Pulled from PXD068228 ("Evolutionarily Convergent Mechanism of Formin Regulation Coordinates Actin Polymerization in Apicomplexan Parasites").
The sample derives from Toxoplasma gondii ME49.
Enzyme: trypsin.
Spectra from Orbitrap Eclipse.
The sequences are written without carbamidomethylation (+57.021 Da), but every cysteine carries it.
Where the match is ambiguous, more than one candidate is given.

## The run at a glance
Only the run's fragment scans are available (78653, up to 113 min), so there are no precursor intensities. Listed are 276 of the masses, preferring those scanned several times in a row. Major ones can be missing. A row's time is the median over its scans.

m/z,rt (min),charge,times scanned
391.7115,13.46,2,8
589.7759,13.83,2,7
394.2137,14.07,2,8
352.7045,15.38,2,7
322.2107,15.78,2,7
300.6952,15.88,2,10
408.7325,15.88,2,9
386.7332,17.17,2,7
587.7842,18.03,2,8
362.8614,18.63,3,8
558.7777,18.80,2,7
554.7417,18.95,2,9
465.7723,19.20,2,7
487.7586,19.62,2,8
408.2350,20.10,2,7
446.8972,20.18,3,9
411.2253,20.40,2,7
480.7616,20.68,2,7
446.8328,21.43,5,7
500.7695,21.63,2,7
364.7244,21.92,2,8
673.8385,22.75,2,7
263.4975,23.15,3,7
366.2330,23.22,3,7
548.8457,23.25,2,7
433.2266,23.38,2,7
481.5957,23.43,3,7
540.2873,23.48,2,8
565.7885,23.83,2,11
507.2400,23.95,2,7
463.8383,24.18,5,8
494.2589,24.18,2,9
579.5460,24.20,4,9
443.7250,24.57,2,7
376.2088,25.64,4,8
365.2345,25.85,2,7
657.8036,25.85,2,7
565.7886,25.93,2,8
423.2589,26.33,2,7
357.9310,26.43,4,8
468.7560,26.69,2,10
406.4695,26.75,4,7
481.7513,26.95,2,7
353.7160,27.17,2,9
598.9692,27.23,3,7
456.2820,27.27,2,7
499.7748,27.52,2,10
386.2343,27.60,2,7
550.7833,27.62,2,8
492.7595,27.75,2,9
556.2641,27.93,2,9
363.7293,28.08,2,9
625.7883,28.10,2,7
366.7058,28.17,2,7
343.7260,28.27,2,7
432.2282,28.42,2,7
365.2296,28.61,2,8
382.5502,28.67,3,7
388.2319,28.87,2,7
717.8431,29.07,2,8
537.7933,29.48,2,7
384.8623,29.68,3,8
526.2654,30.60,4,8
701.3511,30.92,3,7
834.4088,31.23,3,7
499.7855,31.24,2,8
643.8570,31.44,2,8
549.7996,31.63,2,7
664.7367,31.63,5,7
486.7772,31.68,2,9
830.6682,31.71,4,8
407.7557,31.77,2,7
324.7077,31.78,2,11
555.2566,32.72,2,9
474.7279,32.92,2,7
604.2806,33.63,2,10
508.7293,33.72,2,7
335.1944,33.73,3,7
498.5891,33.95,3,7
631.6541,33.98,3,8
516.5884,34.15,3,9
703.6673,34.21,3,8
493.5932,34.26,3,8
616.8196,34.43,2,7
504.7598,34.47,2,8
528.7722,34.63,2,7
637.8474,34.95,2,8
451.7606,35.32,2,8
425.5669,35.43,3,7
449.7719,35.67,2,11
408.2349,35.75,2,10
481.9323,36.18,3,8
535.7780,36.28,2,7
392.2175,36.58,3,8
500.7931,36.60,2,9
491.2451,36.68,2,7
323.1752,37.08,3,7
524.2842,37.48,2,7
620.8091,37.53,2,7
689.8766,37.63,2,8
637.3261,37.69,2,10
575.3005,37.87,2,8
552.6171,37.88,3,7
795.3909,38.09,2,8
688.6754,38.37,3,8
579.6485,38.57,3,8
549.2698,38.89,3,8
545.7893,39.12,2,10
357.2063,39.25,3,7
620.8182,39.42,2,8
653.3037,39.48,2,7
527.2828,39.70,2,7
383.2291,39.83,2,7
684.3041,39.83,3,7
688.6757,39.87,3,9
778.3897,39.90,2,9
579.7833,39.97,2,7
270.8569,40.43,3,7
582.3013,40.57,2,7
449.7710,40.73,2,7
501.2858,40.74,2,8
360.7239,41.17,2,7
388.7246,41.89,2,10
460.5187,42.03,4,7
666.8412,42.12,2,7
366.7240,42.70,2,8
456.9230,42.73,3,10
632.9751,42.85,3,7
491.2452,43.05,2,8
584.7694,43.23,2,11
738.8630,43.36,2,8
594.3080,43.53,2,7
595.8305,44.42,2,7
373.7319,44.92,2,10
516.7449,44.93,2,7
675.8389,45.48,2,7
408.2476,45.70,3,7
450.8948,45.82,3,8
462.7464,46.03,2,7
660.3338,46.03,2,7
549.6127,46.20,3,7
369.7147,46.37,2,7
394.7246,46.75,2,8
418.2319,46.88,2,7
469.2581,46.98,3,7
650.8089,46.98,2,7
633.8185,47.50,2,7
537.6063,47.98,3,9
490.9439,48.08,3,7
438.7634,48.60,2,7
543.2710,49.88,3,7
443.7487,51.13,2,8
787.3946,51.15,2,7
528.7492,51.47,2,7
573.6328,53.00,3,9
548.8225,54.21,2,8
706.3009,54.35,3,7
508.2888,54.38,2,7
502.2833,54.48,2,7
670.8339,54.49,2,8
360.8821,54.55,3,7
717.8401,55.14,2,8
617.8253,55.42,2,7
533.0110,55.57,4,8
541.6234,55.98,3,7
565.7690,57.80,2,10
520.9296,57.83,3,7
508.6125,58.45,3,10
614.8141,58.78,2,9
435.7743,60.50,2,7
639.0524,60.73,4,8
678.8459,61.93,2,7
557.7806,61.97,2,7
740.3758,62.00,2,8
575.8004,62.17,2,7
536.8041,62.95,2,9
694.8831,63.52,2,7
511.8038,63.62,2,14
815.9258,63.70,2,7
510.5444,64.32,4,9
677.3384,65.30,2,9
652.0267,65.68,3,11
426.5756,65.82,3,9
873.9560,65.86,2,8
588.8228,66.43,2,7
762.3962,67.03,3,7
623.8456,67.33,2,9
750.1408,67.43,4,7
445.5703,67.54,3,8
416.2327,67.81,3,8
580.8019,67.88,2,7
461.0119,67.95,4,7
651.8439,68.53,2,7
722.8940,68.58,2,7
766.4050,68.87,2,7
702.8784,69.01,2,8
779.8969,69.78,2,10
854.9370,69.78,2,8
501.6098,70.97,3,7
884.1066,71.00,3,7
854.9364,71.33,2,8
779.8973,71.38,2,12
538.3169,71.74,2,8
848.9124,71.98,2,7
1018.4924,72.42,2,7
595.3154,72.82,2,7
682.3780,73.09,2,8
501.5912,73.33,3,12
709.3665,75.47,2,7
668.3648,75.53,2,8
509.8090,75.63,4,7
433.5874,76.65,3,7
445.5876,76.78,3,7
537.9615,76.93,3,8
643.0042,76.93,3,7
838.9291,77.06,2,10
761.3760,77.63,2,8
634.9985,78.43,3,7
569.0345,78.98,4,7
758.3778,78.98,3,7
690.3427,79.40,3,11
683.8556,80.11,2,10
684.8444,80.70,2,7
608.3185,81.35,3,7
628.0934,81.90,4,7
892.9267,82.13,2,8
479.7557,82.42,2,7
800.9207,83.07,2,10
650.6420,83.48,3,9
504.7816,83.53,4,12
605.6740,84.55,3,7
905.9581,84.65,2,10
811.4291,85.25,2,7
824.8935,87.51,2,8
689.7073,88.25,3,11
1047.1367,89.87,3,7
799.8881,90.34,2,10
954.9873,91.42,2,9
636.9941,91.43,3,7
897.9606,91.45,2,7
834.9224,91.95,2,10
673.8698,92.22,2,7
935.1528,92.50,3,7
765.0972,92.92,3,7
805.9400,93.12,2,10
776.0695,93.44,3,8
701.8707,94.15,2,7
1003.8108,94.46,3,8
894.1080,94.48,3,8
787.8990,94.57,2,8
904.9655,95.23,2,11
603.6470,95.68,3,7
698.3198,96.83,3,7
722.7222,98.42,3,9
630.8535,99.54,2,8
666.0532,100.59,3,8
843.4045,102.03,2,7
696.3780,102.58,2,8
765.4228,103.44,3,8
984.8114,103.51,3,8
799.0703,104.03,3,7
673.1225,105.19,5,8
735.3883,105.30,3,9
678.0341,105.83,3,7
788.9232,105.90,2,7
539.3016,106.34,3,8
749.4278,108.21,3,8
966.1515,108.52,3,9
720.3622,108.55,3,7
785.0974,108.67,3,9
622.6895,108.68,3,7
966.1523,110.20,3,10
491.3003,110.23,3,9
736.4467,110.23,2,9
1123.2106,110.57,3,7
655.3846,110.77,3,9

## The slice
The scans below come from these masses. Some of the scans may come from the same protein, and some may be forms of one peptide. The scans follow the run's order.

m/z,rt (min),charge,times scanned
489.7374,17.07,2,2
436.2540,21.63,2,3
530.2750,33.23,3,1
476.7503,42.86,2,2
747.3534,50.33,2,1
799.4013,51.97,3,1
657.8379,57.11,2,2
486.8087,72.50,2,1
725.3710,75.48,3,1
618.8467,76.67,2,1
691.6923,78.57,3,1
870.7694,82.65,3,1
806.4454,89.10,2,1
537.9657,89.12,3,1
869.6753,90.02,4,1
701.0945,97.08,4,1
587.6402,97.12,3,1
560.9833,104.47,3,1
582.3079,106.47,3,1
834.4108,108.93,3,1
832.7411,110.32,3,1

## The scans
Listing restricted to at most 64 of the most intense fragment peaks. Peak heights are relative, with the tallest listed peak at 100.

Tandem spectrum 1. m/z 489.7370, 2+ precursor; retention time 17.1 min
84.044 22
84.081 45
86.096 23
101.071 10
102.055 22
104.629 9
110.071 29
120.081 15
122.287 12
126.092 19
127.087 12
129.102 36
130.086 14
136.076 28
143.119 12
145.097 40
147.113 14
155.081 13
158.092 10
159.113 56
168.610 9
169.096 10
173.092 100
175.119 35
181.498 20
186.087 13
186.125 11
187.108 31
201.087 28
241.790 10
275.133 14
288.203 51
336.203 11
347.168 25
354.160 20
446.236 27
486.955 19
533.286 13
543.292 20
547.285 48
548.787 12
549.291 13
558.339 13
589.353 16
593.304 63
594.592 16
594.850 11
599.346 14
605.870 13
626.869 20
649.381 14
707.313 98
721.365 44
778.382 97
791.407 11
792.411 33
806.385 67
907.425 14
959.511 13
What each peak is: 175.12 y1 | 347.17 y3 | 446.24 y4 | 593.30 y5 | 721.37 y6 | 778.38 y7 | 907.43 y8 | 201.09 b2 | 158.09 y1-NH3 | 173.09 a2 | 84.04 imm E-H2O | 101.07 imm Q | 102.06 imm E | 120.08 imm F
Match: AEGQFVGDR (prob. 0.99)

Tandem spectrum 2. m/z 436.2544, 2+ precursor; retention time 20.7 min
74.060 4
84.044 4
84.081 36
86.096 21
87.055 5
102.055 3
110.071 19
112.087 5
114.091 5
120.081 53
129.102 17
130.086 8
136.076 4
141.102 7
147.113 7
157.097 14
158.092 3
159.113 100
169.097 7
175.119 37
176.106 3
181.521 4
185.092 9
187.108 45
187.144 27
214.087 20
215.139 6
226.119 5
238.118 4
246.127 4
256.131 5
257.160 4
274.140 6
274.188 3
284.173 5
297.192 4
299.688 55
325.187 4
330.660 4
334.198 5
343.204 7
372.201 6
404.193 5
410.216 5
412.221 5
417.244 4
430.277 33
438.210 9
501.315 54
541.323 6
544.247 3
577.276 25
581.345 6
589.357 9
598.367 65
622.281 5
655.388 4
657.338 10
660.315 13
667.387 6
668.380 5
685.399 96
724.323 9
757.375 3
What each peak is: 175.12 y1 | 274.19 y2 | 430.28 y4 | 501.32 y5 | 598.37 y6 | 299.69 y6++ | 685.40 y7 | 343.20 y7++ | 187.11 b2 | 274.14 b3 | 158.09 y1-NH3 | 257.16 y2-NH3 | 581.35 y6-NH3 | 667.39 y7-H2O | 668.38 y7-NH3 | 334.20 y7-H2O++ | 169.10 b2-H2O | 256.13 b3-H2O | 159.11 a2 | 129.10 internal GV-CO | 157.10 internal GV | 185.09 internal SP | 226.12 internal PAG | 325.19 internal PAGV | 112.09 imm R-NH3
Match: SVSPAGVVR (prob. 0.99)

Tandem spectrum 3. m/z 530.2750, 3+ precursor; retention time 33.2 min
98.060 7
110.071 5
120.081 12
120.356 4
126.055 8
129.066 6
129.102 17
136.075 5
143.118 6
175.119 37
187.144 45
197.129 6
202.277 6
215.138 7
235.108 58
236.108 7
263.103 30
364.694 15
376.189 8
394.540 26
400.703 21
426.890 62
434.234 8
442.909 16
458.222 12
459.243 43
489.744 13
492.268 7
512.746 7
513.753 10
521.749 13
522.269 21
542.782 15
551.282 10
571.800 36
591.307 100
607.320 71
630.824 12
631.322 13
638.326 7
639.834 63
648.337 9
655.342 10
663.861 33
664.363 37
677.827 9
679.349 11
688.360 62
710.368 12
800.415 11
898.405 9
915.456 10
What each peak is: 175.12 y1 | 800.42 y6 | 400.70 y6++ | 458.22 y7++ | 522.27 y8++ | 571.80 y9++ | 607.32 y10++ | 663.86 y11++ | 442.91 y11+++ | 263.10 b2 | 376.19 b3 | 898.41 y7-NH3 | 513.75 y8-NH3++ | 655.34 y11-NH3++ | 235.11 a2 | 120.08 imm F | 664.36 y11++ isotope
Match: DFLAVKDEENPRR (prob. 0.99)

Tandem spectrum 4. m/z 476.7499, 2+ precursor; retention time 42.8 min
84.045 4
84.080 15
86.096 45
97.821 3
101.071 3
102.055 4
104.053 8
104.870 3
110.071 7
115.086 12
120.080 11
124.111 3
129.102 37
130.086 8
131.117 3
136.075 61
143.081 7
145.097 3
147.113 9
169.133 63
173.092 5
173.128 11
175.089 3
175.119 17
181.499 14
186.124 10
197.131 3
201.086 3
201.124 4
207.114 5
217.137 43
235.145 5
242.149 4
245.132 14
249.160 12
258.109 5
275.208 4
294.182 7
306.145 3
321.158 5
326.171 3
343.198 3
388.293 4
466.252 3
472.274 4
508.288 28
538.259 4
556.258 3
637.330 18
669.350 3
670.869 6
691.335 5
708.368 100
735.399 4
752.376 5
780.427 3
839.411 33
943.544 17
What each peak is: 175.12 y1 | 508.29 y4 | 637.33 y5 | 708.37 y6 | 839.41 y7 | 245.13 b2 | 321.16 y2-NH3 | 691.34 y6-NH3 | 217.14 a2 | 173.09 internal AE-CO | 201.09 internal AE | 258.11 internal AEG | 84.05 imm E-H2O | 86.10 imm L/I | 102.06 imm E | 104.05 imm M | 136.08 imm Y
Match: LMAEGLYR (prob. 0.99)

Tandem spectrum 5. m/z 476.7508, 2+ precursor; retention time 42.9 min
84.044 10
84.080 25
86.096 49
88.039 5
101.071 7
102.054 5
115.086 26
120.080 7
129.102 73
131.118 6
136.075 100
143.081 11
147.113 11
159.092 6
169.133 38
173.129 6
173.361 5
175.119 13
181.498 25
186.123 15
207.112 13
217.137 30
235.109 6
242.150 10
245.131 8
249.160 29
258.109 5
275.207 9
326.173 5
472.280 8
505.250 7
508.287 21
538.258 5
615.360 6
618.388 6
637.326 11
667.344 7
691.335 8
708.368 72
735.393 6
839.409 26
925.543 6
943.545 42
Same precursor as scan 4 and at about the same time. The peaks in common include that scan's b2, y1, y4, y5, y6 and y7.
What each peak is: 175.12 y1 | 508.29 y4 | 637.33 y5 | 708.37 y6 | 839.41 y7 | 245.13 b2 | 691.34 y6-NH3 | 217.14 a2 | 258.11 internal AEG | 84.04 imm E-H2O | 86.10 imm L/I | 102.05 imm E | 136.08 imm Y
Match: LMAEGLYR (prob. 0.99)

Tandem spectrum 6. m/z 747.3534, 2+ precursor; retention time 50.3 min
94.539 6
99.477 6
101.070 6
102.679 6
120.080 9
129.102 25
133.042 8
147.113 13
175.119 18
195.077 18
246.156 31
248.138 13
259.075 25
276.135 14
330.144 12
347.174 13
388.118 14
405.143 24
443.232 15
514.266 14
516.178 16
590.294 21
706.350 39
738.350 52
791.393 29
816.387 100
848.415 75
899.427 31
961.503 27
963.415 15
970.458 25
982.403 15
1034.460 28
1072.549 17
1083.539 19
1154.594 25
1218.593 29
What each peak is: 147.11 y1 | 791.39 y7 | 848.42 y8 | 961.50 y9 | 1218.59 y11 | 405.14 b3 | 129.10 y1-H2O | 259.08 b2-NH3 | 388.12 b3-NH3 | 516.18 b4-NH3 | 101.07 a1 | 738.35 p-H2O++ | 120.08 imm F
Match: QM[+15.9949]EQLGPFAEEAK (prob. 0.99)

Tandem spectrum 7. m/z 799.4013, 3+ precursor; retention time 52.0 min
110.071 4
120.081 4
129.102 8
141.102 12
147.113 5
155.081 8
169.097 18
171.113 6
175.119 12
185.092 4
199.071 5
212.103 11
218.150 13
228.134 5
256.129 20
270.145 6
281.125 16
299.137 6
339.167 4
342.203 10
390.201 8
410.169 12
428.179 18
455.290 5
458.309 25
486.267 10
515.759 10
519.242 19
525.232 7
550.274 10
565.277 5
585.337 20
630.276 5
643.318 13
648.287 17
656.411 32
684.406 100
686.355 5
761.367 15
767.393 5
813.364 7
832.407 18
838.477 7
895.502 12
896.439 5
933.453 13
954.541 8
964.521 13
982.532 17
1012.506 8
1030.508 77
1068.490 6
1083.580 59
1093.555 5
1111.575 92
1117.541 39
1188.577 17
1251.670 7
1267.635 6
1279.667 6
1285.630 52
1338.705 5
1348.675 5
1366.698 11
What each peak is: 147.11 y1 | 218.15 y2 | 390.20 y4 | 519.24 y5 | 648.29 y6 | 761.37 y7 | 832.41 y8 | 933.45 y9 | 1030.51 y10 | 515.76 y10++ | 1117.54 y11 | 1188.58 y12 | 1285.63 y13 | 643.32 y13++ | 486.27 b4 | 585.34 b5 | 684.41 b6 | 838.48 b8 | 895.50 b9 | 982.53 b10 | 1111.58 b11 | 1279.67 b13 | 1366.70 b14 | 129.10 y1-H2O | 630.28 y6-H2O | 1012.51 y10-H2O | 550.27 y11-H2O++ | 120.08 b2-NH3++ | 964.52 b10-H2O | 656.41 a6 | 954.54 a10 | 1083.58 a11 | 1251.67 a13 | 1338.71 a14 | 141.10 internal PA-CO | 155.08 internal PG | 169.10 internal PA | 185.09 internal SP | 212.10 internal PGG | 256.13 internal PAS | 270.15 internal PTA | 299.14 internal PGGS | 428.18 internal PGGSE | 525.23 internal PGGSEP
Match: VRTEVVPGGSEPASPTALEEGDAK (prob. 0.99)

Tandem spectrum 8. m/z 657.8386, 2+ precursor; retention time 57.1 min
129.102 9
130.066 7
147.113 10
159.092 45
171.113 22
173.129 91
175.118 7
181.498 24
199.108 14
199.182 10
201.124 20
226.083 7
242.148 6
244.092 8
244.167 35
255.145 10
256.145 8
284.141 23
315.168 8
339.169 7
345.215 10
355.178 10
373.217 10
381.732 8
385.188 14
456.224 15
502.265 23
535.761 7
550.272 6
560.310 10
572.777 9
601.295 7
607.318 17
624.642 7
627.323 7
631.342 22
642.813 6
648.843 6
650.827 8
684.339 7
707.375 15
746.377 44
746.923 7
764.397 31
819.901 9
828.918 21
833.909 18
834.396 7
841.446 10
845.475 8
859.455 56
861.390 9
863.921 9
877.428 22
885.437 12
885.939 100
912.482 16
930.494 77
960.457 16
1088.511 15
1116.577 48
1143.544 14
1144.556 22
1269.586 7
What each peak is: 147.11 y1 | 244.17 y2 | 345.22 y3 | 560.31 y6 | 631.34 y7 | 746.38 y8 | 859.46 y9 | 930.49 y10 | 1116.58 y11 | 607.32 y12++ | 199.11 b2 | 385.19 b3 | 456.22 b4 | 684.34 b6 | 129.10 y1-H2O | 841.45 y9-H2O | 912.48 y10-H2O | 550.27 y11-NH3++ | 171.11 a2 | 648.84 p-H2O++ | 256.15 internal PW-CO | 284.14 internal PW | 355.18 internal PWA | 159.09 imm W
Match: TPWALDASGATPK (prob. 0.99)

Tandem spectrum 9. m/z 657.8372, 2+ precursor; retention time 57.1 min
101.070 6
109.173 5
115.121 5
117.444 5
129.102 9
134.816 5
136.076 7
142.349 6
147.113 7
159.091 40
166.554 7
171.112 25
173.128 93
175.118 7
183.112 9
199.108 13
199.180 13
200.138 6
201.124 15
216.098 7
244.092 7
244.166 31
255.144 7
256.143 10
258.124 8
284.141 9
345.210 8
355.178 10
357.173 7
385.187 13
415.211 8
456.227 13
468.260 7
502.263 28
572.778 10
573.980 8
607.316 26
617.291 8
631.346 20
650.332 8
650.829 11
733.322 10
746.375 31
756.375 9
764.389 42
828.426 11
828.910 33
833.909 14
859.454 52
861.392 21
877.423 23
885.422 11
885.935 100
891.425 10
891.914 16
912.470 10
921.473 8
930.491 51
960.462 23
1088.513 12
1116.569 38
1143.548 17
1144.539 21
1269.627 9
Same precursor as scan 8 and at about the same time. Shared peaks include that scan's y2, y3, y7, y8, y9, y10, y11 and y12++.
What each peak is: 147.11 y1 | 244.17 y2 | 345.21 y3 | 631.35 y7 | 746.38 y8 | 859.45 y9 | 930.49 y10 | 1116.57 y11 | 607.32 y12++ | 199.11 b2 | 385.19 b3 | 456.23 b4 | 129.10 y1-H2O | 171.11 a2 | 216.10 internal ASG | 355.18 internal PWA | 468.26 internal PWAL | 159.09 imm W
Match: TPWALDASGATPK (prob. 0.99)

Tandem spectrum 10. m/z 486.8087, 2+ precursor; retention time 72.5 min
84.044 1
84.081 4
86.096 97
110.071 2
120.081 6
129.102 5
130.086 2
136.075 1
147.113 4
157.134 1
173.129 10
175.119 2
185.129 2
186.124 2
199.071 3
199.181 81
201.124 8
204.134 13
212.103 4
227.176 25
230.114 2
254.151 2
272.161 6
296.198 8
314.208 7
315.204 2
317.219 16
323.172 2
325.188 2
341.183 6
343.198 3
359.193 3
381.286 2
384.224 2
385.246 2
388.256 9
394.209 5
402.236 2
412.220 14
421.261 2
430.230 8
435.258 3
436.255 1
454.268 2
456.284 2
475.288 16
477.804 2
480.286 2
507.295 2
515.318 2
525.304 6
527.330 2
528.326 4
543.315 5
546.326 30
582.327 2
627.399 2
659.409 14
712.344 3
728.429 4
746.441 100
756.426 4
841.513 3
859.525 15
What each peak is: 147.11 y1 | 204.13 y2 | 317.22 y3 | 388.26 y4 | 475.29 y5 | 546.33 y6 | 659.41 y7 | 746.44 y8 | 859.53 y9 | 227.18 b2 | 314.21 b3 | 129.10 y1-H2O | 130.09 y1-NH3 | 186.12 y2-H2O | 728.43 y8-H2O | 841.51 y9-H2O | 421.26 y9-H2O++ | 296.20 b3-H2O | 199.18 a2 | 477.80 p-H2O++ | 157.13 internal LA-CO | 173.13 internal LS-CO | 185.13 internal LA | 201.12 internal LS | 212.10 internal ASA-H2O | 230.11 internal ASA | 254.15 internal SLA-H2O | 272.16 internal SLA | 343.20 internal LASA | 359.19 internal SLAS | 385.25 internal LSLA | 84.08 imm K-NH3 | 86.10 imm L/I
Match: LLSLASALGK (prob. 0.99)

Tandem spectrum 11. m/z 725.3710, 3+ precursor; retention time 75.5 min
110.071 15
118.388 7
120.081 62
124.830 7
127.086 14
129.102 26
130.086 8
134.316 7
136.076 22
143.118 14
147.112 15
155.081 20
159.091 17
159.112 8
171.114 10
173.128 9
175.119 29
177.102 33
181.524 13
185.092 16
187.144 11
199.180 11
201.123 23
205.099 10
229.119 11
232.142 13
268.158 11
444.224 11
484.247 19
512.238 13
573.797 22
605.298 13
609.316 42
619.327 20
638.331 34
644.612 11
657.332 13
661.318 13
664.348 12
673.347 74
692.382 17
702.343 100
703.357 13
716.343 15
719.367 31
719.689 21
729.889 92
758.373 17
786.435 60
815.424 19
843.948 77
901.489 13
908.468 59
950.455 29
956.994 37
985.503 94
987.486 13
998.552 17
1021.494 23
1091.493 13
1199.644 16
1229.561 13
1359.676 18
What each peak is: 175.12 y1 | 573.80 y11++ | 609.32 y12++ | 673.35 y13++ | 729.89 y14++ | 786.44 y15++ | 843.95 y16++ | 908.47 y17++ | 956.99 y18++ | 638.33 y18+++ | 985.50 y19++ | 205.10 b2 | 664.35 y13-H2O++ | 177.10 a2 | 719.37 p-H2O+++ | 719.69 p-NH3+++ | 127.09 internal GP-CO | 155.08 internal GP | 185.09 internal SP | 201.12 internal DL-CO | 229.12 internal DL | 120.08 imm F
Match: GFGPEDLLQASSGETASPVRR (prob. 0.90)

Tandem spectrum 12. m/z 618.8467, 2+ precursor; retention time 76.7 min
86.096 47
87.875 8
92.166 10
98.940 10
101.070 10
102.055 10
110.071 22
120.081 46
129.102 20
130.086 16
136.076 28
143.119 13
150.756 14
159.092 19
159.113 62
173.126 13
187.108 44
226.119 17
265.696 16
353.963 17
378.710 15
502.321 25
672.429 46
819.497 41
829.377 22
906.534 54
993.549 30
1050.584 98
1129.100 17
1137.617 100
What each peak is: 502.32 y4 | 672.43 y6 | 819.50 y7 | 906.53 y8 | 1050.58 y10 | 1137.62 y11 | 187.11 b2 | 129.10 y1-H2O | 130.09 y1-NH3 | 226.12 b3-H2O | 159.11 a2 | 86.10 imm L/I | 102.06 imm E | 120.08 imm F
Match: VSGSSFAVELLK (prob. 0.99)

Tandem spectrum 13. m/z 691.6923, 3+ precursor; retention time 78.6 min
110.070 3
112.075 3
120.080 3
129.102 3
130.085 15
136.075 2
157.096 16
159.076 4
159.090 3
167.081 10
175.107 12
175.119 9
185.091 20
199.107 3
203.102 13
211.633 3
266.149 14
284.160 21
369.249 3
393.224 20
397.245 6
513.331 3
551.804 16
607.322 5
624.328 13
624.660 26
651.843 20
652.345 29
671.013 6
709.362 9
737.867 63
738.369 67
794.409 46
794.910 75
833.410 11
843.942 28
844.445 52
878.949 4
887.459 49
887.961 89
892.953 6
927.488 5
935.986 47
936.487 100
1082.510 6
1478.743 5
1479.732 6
What each peak is: 175.12 y1 | 393.22 y3 | 607.32 y5 | 833.41 y7 | 551.80 y9++ | 651.84 y11++ | 709.36 y12++ | 737.87 y13++ | 794.41 y14++ | 843.94 y15++ | 887.46 y16++ | 935.99 y17++ | 624.33 y17+++ | 203.10 b2 | 878.95 y16-NH3++ | 185.09 b2-H2O | 175.11 a2 | 266.15 internal PSV-H2O | 284.16 internal PSV | 397.25 internal PSVL | 120.08 imm F | 624.66 y17+++ isotope | 652.35 y11++ isotope | 738.37 y13++ isotope | 794.91 y14++ isotope | 844.45 y15++ isotope | 887.96 y16++ isotope | 936.49 y17++ isotope
Match: TTPSVLGDAELRPEVDFAR (prob. 0.99)

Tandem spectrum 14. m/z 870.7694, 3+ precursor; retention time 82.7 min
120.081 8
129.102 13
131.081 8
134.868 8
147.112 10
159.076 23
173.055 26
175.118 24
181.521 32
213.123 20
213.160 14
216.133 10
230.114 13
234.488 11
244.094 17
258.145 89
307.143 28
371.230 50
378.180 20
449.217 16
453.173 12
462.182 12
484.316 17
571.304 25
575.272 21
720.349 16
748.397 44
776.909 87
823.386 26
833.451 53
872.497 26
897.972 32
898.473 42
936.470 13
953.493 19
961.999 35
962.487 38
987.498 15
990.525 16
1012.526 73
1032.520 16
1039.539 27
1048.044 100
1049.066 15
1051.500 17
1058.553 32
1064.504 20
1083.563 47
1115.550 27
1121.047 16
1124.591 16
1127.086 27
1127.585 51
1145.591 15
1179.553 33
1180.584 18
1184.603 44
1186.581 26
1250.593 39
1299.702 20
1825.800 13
What each peak is: 175.12 y1 | 872.50 y7 | 571.30 y10++ | 748.40 y14++ | 776.91 y15++ | 833.45 y16++ | 897.97 y17++ | 962.00 y18++ | 1012.53 y19++ | 1048.04 y20++ | 1083.56 y21++ | 1127.09 y22++ | 173.06 b2 | 244.09 b3 | 953.49 y18-NH3++ | 1039.54 y20-NH3++ | 131.08 internal SA-CO | 159.08 internal SA | 230.11 internal TQ | 258.15 internal GSL | 898.47 y17++ isotope | 1127.59 y22++ isotope
Match: DGANSAATQELGPGSLPGDLLEEGRR (prob. 0.90)

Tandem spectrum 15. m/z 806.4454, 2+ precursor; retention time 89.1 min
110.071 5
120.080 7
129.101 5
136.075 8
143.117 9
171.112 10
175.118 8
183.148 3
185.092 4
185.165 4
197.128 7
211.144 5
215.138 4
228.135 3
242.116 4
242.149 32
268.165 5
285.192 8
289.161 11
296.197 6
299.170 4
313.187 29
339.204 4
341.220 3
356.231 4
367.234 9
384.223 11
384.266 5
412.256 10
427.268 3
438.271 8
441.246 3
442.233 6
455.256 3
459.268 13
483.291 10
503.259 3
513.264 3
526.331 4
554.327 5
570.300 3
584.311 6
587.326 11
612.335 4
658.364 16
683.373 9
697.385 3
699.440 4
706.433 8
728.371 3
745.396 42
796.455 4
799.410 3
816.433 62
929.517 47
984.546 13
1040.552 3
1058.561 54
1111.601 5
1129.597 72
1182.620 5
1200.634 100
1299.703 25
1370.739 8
What each peak is: 175.12 y1 | 289.16 y3 | 459.27 y5 | 587.33 y6 | 658.36 y7 | 745.40 y8 | 816.43 y9 | 929.52 y10 | 1058.56 y11 | 1129.60 y12 | 1200.63 y13 | 1299.70 y14 | 1370.74 y15 | 171.11 b2 | 242.15 b3 | 313.19 b4 | 412.26 b5 | 483.29 b6 | 554.33 b7 | 683.37 b8 | 796.46 b9 | 570.30 y6-NH3 | 728.37 y8-NH3 | 799.41 y9-NH3 | 1040.55 y11-H2O | 1182.62 y13-H2O | 143.12 a2 | 285.19 a4 | 526.33 a7 | 228.14 internal GLG | 299.17 internal QGL
Match: GLAAVAAEIASAQGLGGR (prob. 0.99)

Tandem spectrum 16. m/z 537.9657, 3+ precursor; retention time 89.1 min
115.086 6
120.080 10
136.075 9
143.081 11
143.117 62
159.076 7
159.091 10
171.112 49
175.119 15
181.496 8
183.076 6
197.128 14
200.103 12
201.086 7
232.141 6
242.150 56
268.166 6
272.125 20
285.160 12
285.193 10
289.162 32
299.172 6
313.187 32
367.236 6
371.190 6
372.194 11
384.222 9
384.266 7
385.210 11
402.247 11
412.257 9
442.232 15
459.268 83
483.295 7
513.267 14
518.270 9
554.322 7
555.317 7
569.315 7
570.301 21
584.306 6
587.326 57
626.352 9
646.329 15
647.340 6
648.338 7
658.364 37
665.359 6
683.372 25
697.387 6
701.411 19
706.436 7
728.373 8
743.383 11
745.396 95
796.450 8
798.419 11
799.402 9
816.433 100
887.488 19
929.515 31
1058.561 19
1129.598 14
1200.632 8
The same neutral mass as scan 15, in a different charge state and at about the same time. Recurring here: that scan's y6, y7, y8, y9, y10, y11, y12 and y13.
What each peak is: 175.12 y1 | 232.14 y2 | 289.16 y3 | 402.25 y4 | 459.27 y5 | 587.33 y6 | 658.36 y7 | 745.40 y8 | 816.43 y9 | 929.52 y10 | 1058.56 y11 | 1129.60 y12 | 1200.63 y13 | 171.11 b2 | 242.15 b3 | 313.19 b4 | 412.26 b5 | 483.30 b6 | 683.37 b8 | 796.45 b9 | 570.30 y6-NH3 | 728.37 y8-NH3 | 798.42 y9-H2O | 799.40 y9-NH3 | 665.36 b8-H2O | 143.12 a2 | 285.19 a4 | 115.09 internal AA-CO | 143.08 internal AA | 159.08 internal AS | 183.08 internal AE-H2O | 200.10 internal AQ | 201.09 internal AE | 272.13 internal AAE | 299.17 internal QGL | 371.19 internal VAAE | 385.21 internal AAEI
Match: GLAAVAAEIASAQGLGGR (prob. 0.99)

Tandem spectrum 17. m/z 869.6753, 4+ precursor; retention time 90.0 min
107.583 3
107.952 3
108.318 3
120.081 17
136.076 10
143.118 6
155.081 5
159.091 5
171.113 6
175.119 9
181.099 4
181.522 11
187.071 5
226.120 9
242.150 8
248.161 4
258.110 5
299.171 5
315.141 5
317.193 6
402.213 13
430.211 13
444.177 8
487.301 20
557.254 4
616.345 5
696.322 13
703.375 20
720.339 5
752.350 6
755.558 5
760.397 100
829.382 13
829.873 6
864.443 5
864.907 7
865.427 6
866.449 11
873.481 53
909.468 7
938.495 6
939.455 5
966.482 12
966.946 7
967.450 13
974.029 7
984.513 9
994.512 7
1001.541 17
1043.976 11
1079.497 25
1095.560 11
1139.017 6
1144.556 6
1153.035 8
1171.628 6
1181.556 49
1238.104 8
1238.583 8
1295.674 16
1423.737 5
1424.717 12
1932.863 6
What each peak is: 175.12 y1 | 317.19 y3 | 487.30 y5 | 616.35 y6 | 703.38 y7 | 760.40 y8 | 873.48 y9 | 1001.54 y10 | 155.08 b2 | 226.12 b3 | 430.21 b5 | 1043.98 b21++ | 696.32 b21+++ | 1079.50 b22++ | 1153.04 b23++ | 1181.56 b24++ | 1238.10 b25++ | 984.51 y10-NH3 | 402.21 a5 | 865.43 p-NH3++++ | 143.12 internal GL-CO | 171.11 internal GL | 187.07 internal DA | 242.15 internal LQ | 299.17 internal GLQ | 120.08 imm F
Match: GPAGFPDTEESPSHLHGAALDAFGLQLGSEGLAAR (prob. 0.90)

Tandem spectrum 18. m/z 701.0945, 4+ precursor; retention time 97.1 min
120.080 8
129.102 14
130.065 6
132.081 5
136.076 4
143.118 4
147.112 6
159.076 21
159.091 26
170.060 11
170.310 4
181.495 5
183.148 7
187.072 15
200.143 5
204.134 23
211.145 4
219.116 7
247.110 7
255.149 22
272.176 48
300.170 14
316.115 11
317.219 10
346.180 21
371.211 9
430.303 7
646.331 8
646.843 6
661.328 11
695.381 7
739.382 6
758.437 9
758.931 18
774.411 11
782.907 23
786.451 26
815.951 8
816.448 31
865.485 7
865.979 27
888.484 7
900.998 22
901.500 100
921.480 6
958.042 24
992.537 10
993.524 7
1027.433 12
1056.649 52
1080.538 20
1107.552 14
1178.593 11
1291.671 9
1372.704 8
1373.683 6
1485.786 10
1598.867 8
What each peak is: 147.11 y1 | 204.13 y2 | 159.09 y4+++ | 661.33 y6 | 774.41 y7 | 921.48 y8 | 1107.55 y10 | 1178.59 y11 | 1291.67 y12 | 646.33 y12++ | 739.38 y14++ | 782.91 y15++ | 187.07 b2 | 316.12 b3 | 1027.43 b10 | 129.10 y1-H2O | 1372.70 y13-H2O | 1373.68 y13-NH3 | 159.08 a2 | 120.08 imm F
Match: DAEAQKPGDDPLSSVLADAFLADRDGK (prob. 0.99)

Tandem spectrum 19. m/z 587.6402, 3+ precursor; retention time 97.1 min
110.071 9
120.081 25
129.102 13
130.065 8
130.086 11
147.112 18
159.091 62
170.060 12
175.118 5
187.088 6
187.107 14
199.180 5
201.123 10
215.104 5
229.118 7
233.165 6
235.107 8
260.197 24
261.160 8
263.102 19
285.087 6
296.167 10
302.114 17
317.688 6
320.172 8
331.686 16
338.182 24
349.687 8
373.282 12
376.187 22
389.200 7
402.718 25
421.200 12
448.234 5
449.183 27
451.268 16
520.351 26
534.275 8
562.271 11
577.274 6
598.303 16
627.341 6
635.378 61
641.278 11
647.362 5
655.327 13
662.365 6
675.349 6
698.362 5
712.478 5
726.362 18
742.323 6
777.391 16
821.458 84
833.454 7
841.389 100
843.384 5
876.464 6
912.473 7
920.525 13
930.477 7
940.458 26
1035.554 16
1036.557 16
What each peak is: 147.11 y1 | 260.20 y2 | 373.28 y3 | 520.35 y4 | 635.38 y5 | 821.46 y6 | 920.53 y7 | 1035.55 y8 | 201.12 b2 | 338.18 b3 | 451.27 b4 | 598.30 b5 | 655.33 b6 | 726.36 b7 | 841.39 b8 | 421.20 b8++ | 940.46 b9 | 129.10 y1-H2O | 130.09 y1-NH3 | 402.72 y6-NH3++ | 320.17 b3-H2O | 662.37 b7-CH4SO | 777.39 b8-CH4SO | 876.46 b9-CH4SO | 187.11 internal DV-CO | 215.10 internal DV | 233.17 internal FL-CO | 235.11 internal DF-CO | 261.16 internal FL | 263.10 internal DF | 302.11 internal WD | 376.19 internal DFL | 449.18 internal WDF | 562.27 internal WDFL | 110.07 imm H | 120.08 imm F | 159.09 imm W | 1036.56 y8 isotope
Match: VTHLM[+15.9949]GADVWDFLLK (prob. 0.99)

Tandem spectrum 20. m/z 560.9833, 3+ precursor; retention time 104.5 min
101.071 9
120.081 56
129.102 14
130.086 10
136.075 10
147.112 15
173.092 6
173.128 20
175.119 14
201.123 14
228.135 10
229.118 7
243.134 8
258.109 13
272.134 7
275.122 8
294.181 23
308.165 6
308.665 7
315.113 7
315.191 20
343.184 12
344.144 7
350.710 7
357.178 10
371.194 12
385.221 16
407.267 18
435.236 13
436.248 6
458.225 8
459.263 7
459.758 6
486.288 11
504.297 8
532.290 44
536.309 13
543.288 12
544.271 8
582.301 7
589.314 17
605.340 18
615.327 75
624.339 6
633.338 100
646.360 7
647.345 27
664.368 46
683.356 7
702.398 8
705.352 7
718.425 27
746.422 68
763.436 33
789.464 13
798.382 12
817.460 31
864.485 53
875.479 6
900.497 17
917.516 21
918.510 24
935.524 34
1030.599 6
What each peak is: 147.11 y1 | 294.18 y2 | 407.27 y3 | 536.31 y4 | 664.37 y5 | 763.44 y6 | 864.49 y7 | 935.52 y8 | 272.13 b2 | 385.22 b3 | 532.29 b4 | 633.34 b5 | 746.42 b6 | 817.46 b7 | 918.51 b8 | 459.76 b8++ | 129.10 y1-H2O | 130.09 y1-NH3 | 646.36 y5-H2O | 647.35 y5-NH3 | 917.52 y8-H2O | 459.26 y8-H2O++ | 1030.60 y9-H2O | 615.33 b5-H2O | 308.17 b5-H2O++ | 900.50 b8-H2O | 504.30 a4 | 605.34 a5 | 718.43 a6 | 789.46 a7 | 173.09 internal AT | 173.13 internal TV-CO | 201.12 internal TV | 228.14 internal VQ | 229.12 internal DL | 243.13 internal EL | 258.11 internal QE | 357.18 internal VQE | 371.19 internal QEL | 458.23 internal TVQE | 101.07 imm Q | 120.08 imm F
Match: RDLFTLATVQELFK (prob. 0.99)

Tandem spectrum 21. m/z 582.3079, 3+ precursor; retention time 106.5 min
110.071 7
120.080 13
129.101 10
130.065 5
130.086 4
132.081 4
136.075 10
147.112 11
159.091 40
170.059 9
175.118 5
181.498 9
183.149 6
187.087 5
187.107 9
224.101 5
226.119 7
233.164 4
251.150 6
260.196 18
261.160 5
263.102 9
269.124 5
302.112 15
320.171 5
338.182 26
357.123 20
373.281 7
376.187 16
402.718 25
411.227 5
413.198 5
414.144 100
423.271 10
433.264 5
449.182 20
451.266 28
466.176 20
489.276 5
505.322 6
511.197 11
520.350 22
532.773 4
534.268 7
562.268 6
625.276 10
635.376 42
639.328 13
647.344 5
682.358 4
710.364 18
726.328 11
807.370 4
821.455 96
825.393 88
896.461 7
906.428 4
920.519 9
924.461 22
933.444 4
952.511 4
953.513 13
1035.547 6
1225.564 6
Compared with scan 19, this peptide measures about 16.00 Da lighter. Recurring here: that scan's y1, y2, y3, y4, y5, y6, y7 and y8. Moved by the same mass, divided by the ion's charge: that scan's b6 to 639.33, b7 to 710.36, b8 to 825.39, b8++ to 413.20, b9 to 924.46.
What each peak is: 147.11 y1 | 260.20 y2 | 373.28 y3 | 520.35 y4 | 635.38 y5 | 821.46 y6 | 411.23 y6++ | 920.52 y7 | 1035.55 y8 | 338.18 b3 | 451.27 b4 | 639.33 b6 | 320.17 b6++ | 710.36 b7 | 825.39 b8 | 413.20 b8++ | 924.46 b9 | 1225.56 b11 | 129.10 y1-H2O | 130.09 y1-NH3 | 402.72 y6-NH3++ | 423.27 a4 | 896.46 a9 | 233.16 internal FL-CO | 251.15 internal HL | 261.16 internal FL | 263.10 internal DF | 302.11 internal WD | 376.19 internal DFL | 449.18 internal WDF | 562.27 internal WDFL | 110.07 imm H | 120.08 imm F | 159.09 imm W
Match: VTHLMGADVWDFLLK (prob. 0.99)

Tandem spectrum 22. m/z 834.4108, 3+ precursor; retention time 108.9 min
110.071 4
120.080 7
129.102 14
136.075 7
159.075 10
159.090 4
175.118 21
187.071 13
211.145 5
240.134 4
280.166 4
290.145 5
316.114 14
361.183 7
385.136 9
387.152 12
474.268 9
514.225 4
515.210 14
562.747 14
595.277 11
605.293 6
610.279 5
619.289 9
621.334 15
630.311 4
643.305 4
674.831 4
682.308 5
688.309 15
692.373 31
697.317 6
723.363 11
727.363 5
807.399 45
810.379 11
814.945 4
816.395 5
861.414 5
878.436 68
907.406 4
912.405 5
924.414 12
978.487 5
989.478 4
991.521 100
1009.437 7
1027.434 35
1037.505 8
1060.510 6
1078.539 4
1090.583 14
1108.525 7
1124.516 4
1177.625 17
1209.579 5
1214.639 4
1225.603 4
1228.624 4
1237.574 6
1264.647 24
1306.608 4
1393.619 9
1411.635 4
Relative to scan 18, the neutral mass is about 300.14 Da lighter. Shared peaks include scan 18's b2, b3 and b10. Shifted by that mass: scan 18's y6 to 361.18 (y3 here), y7 to 474.27 (y4 here), y8 to 621.33 (y5 here), y10 to 807.40 (y7 here), y11 to 878.44 (y8 here).
What each peak is: 175.12 y1 | 290.15 y2 | 361.18 y3 | 474.27 y4 | 621.33 y5 | 692.37 y6 | 807.40 y7 | 878.44 y8 | 991.52 y9 | 1090.58 y10 | 1177.63 y11 | 1264.65 y12 | 187.07 b2 | 316.11 b3 | 387.15 b4 | 515.21 b5 | 643.31 b6 | 912.41 b9 | 1027.43 b10 | 514.23 b10++ | 562.75 b11++ | 1237.57 b12 | 619.29 b12++ | 1411.64 b14 | 861.41 y8-NH3 | 610.28 b12-H2O++ | 1393.62 b14-H2O | 697.32 b14-H2O++ | 159.08 a2 | 1209.58 a12 | 211.15 internal PL | 385.14 internal PGDD | 120.08 imm F
Match: DAEAQKPGDDPLSSVLADAFLADR (prob. 0.99)

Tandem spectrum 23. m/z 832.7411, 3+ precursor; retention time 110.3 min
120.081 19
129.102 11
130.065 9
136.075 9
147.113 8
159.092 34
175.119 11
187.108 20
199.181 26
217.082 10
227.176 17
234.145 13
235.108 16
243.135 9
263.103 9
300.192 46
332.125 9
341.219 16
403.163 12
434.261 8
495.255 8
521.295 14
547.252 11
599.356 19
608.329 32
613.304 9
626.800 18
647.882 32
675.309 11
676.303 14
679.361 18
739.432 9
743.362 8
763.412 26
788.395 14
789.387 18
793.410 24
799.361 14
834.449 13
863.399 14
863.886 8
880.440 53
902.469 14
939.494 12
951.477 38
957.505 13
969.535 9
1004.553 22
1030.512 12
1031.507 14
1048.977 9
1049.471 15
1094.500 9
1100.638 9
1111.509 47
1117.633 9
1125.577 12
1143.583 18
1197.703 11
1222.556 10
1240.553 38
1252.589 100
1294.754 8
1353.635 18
What each peak is: 147.11 y1 | 234.15 y2 | 434.26 y4 | 521.30 y5 | 608.33 y6 | 679.36 y7 | 793.41 y8 | 880.44 y9 | 951.48 y10 | 1111.51 y11 | 1240.55 y12 | 1353.64 y13 | 227.18 b2 | 739.43 b8 | 957.51 b10 | 1143.58 b11 | 129.10 y1-H2O | 547.25 y11-H2O++ | 1222.56 y12-H2O | 939.49 b10-H2O | 1125.58 b11-H2O | 199.18 a2 | 243.14 internal LE | 403.16 internal LEC | 159.09 imm W
Match: LLSSPAGLSMWLECASNASSSLSK (prob. 0.99)
Looks chimeric with: SVLIPEQVADFFDGK/2 at m/z 832.93, with 187.11 b2 | 300.19 b3 | 613.30 y5 | 799.36 y7 | 1252.59 y11

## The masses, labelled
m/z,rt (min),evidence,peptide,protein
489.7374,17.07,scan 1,AEGQFVGDR,Uncharacterized protein (S8FA25)
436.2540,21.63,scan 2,SVSPAGVVR,Uncharacterized protein (S8FA25)
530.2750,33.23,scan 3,DFLAVKDEENPRR,Uncharacterized protein (S8FA25)
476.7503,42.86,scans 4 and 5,LMAEGLYR,Uncharacterized protein (S8FA25)
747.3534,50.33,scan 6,QM[+15.9949]EQLGPFAEEAK,Uncharacterized protein (S8FA25)
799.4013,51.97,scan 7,VRTEVVPGGSEPASPTALEEGDAK,Uncharacterized protein (S8FA25)
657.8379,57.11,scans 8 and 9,TPWALDASGATPK,Uncharacterized protein (S8FA25)
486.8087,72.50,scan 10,LLSLASALGK,Uncharacterized protein (S8FA25)
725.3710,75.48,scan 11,GFGPEDLLQASSGETASPVRR,Uncharacterized protein (S8FA25)
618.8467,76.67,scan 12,VSGSSFAVELLK,Uncharacterized protein (S8FA25)
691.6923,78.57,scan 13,TTPSVLGDAELRPEVDFAR,Uncharacterized protein (S8FA25)
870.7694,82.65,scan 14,DGANSAATQELGPGSLPGDLLEEGRR,Uncharacterized protein (S8FA25)
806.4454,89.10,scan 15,GLAAVAAEIASAQGLGGR,Uncharacterized protein (S8FA25)
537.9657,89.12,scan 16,GLAAVAAEIASAQGLGGR,Uncharacterized protein (S8FA25)
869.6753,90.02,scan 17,GPAGFPDTEESPSHLHGAALDAFGLQLGSEGLAAR,Uncharacterized protein (S8FA25)
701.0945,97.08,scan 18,DAEAQKPGDDPLSSVLADAFLADRDGK,Uncharacterized protein (S8FA25)
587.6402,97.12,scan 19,VTHLM[+15.9949]GADVWDFLLK,Uncharacterized protein (S8FA25)
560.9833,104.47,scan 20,RDLFTLATVQELFK,Uncharacterized protein (S8FA25)
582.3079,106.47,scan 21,VTHLMGADVWDFLLK,Uncharacterized protein (S8FA25)
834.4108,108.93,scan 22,DAEAQKPGDDPLSSVLADAFLADR,Uncharacterized protein (S8FA25)
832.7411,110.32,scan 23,LLSSPAGLSMWLECASNASSSLSK,Uncharacterized protein (S8FA25)

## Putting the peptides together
- Scans 1, 2, 3, 4, 5, 6, 7, 8, 9, 10, 11, 12, 13, 14, 15, 16, 17, 18, 19, 20, 21, 22 and 23: 19 peptides of Uncharacterized protein (TGME49_243460, S8FA25). These scans cover residues 152-164, 169-189, 328-340, 343-366, 376-402, 409-445, 455-473, 479-528, 564-598, 672-680, 698-710, 717-728 and 773-809 of its 2011 residues.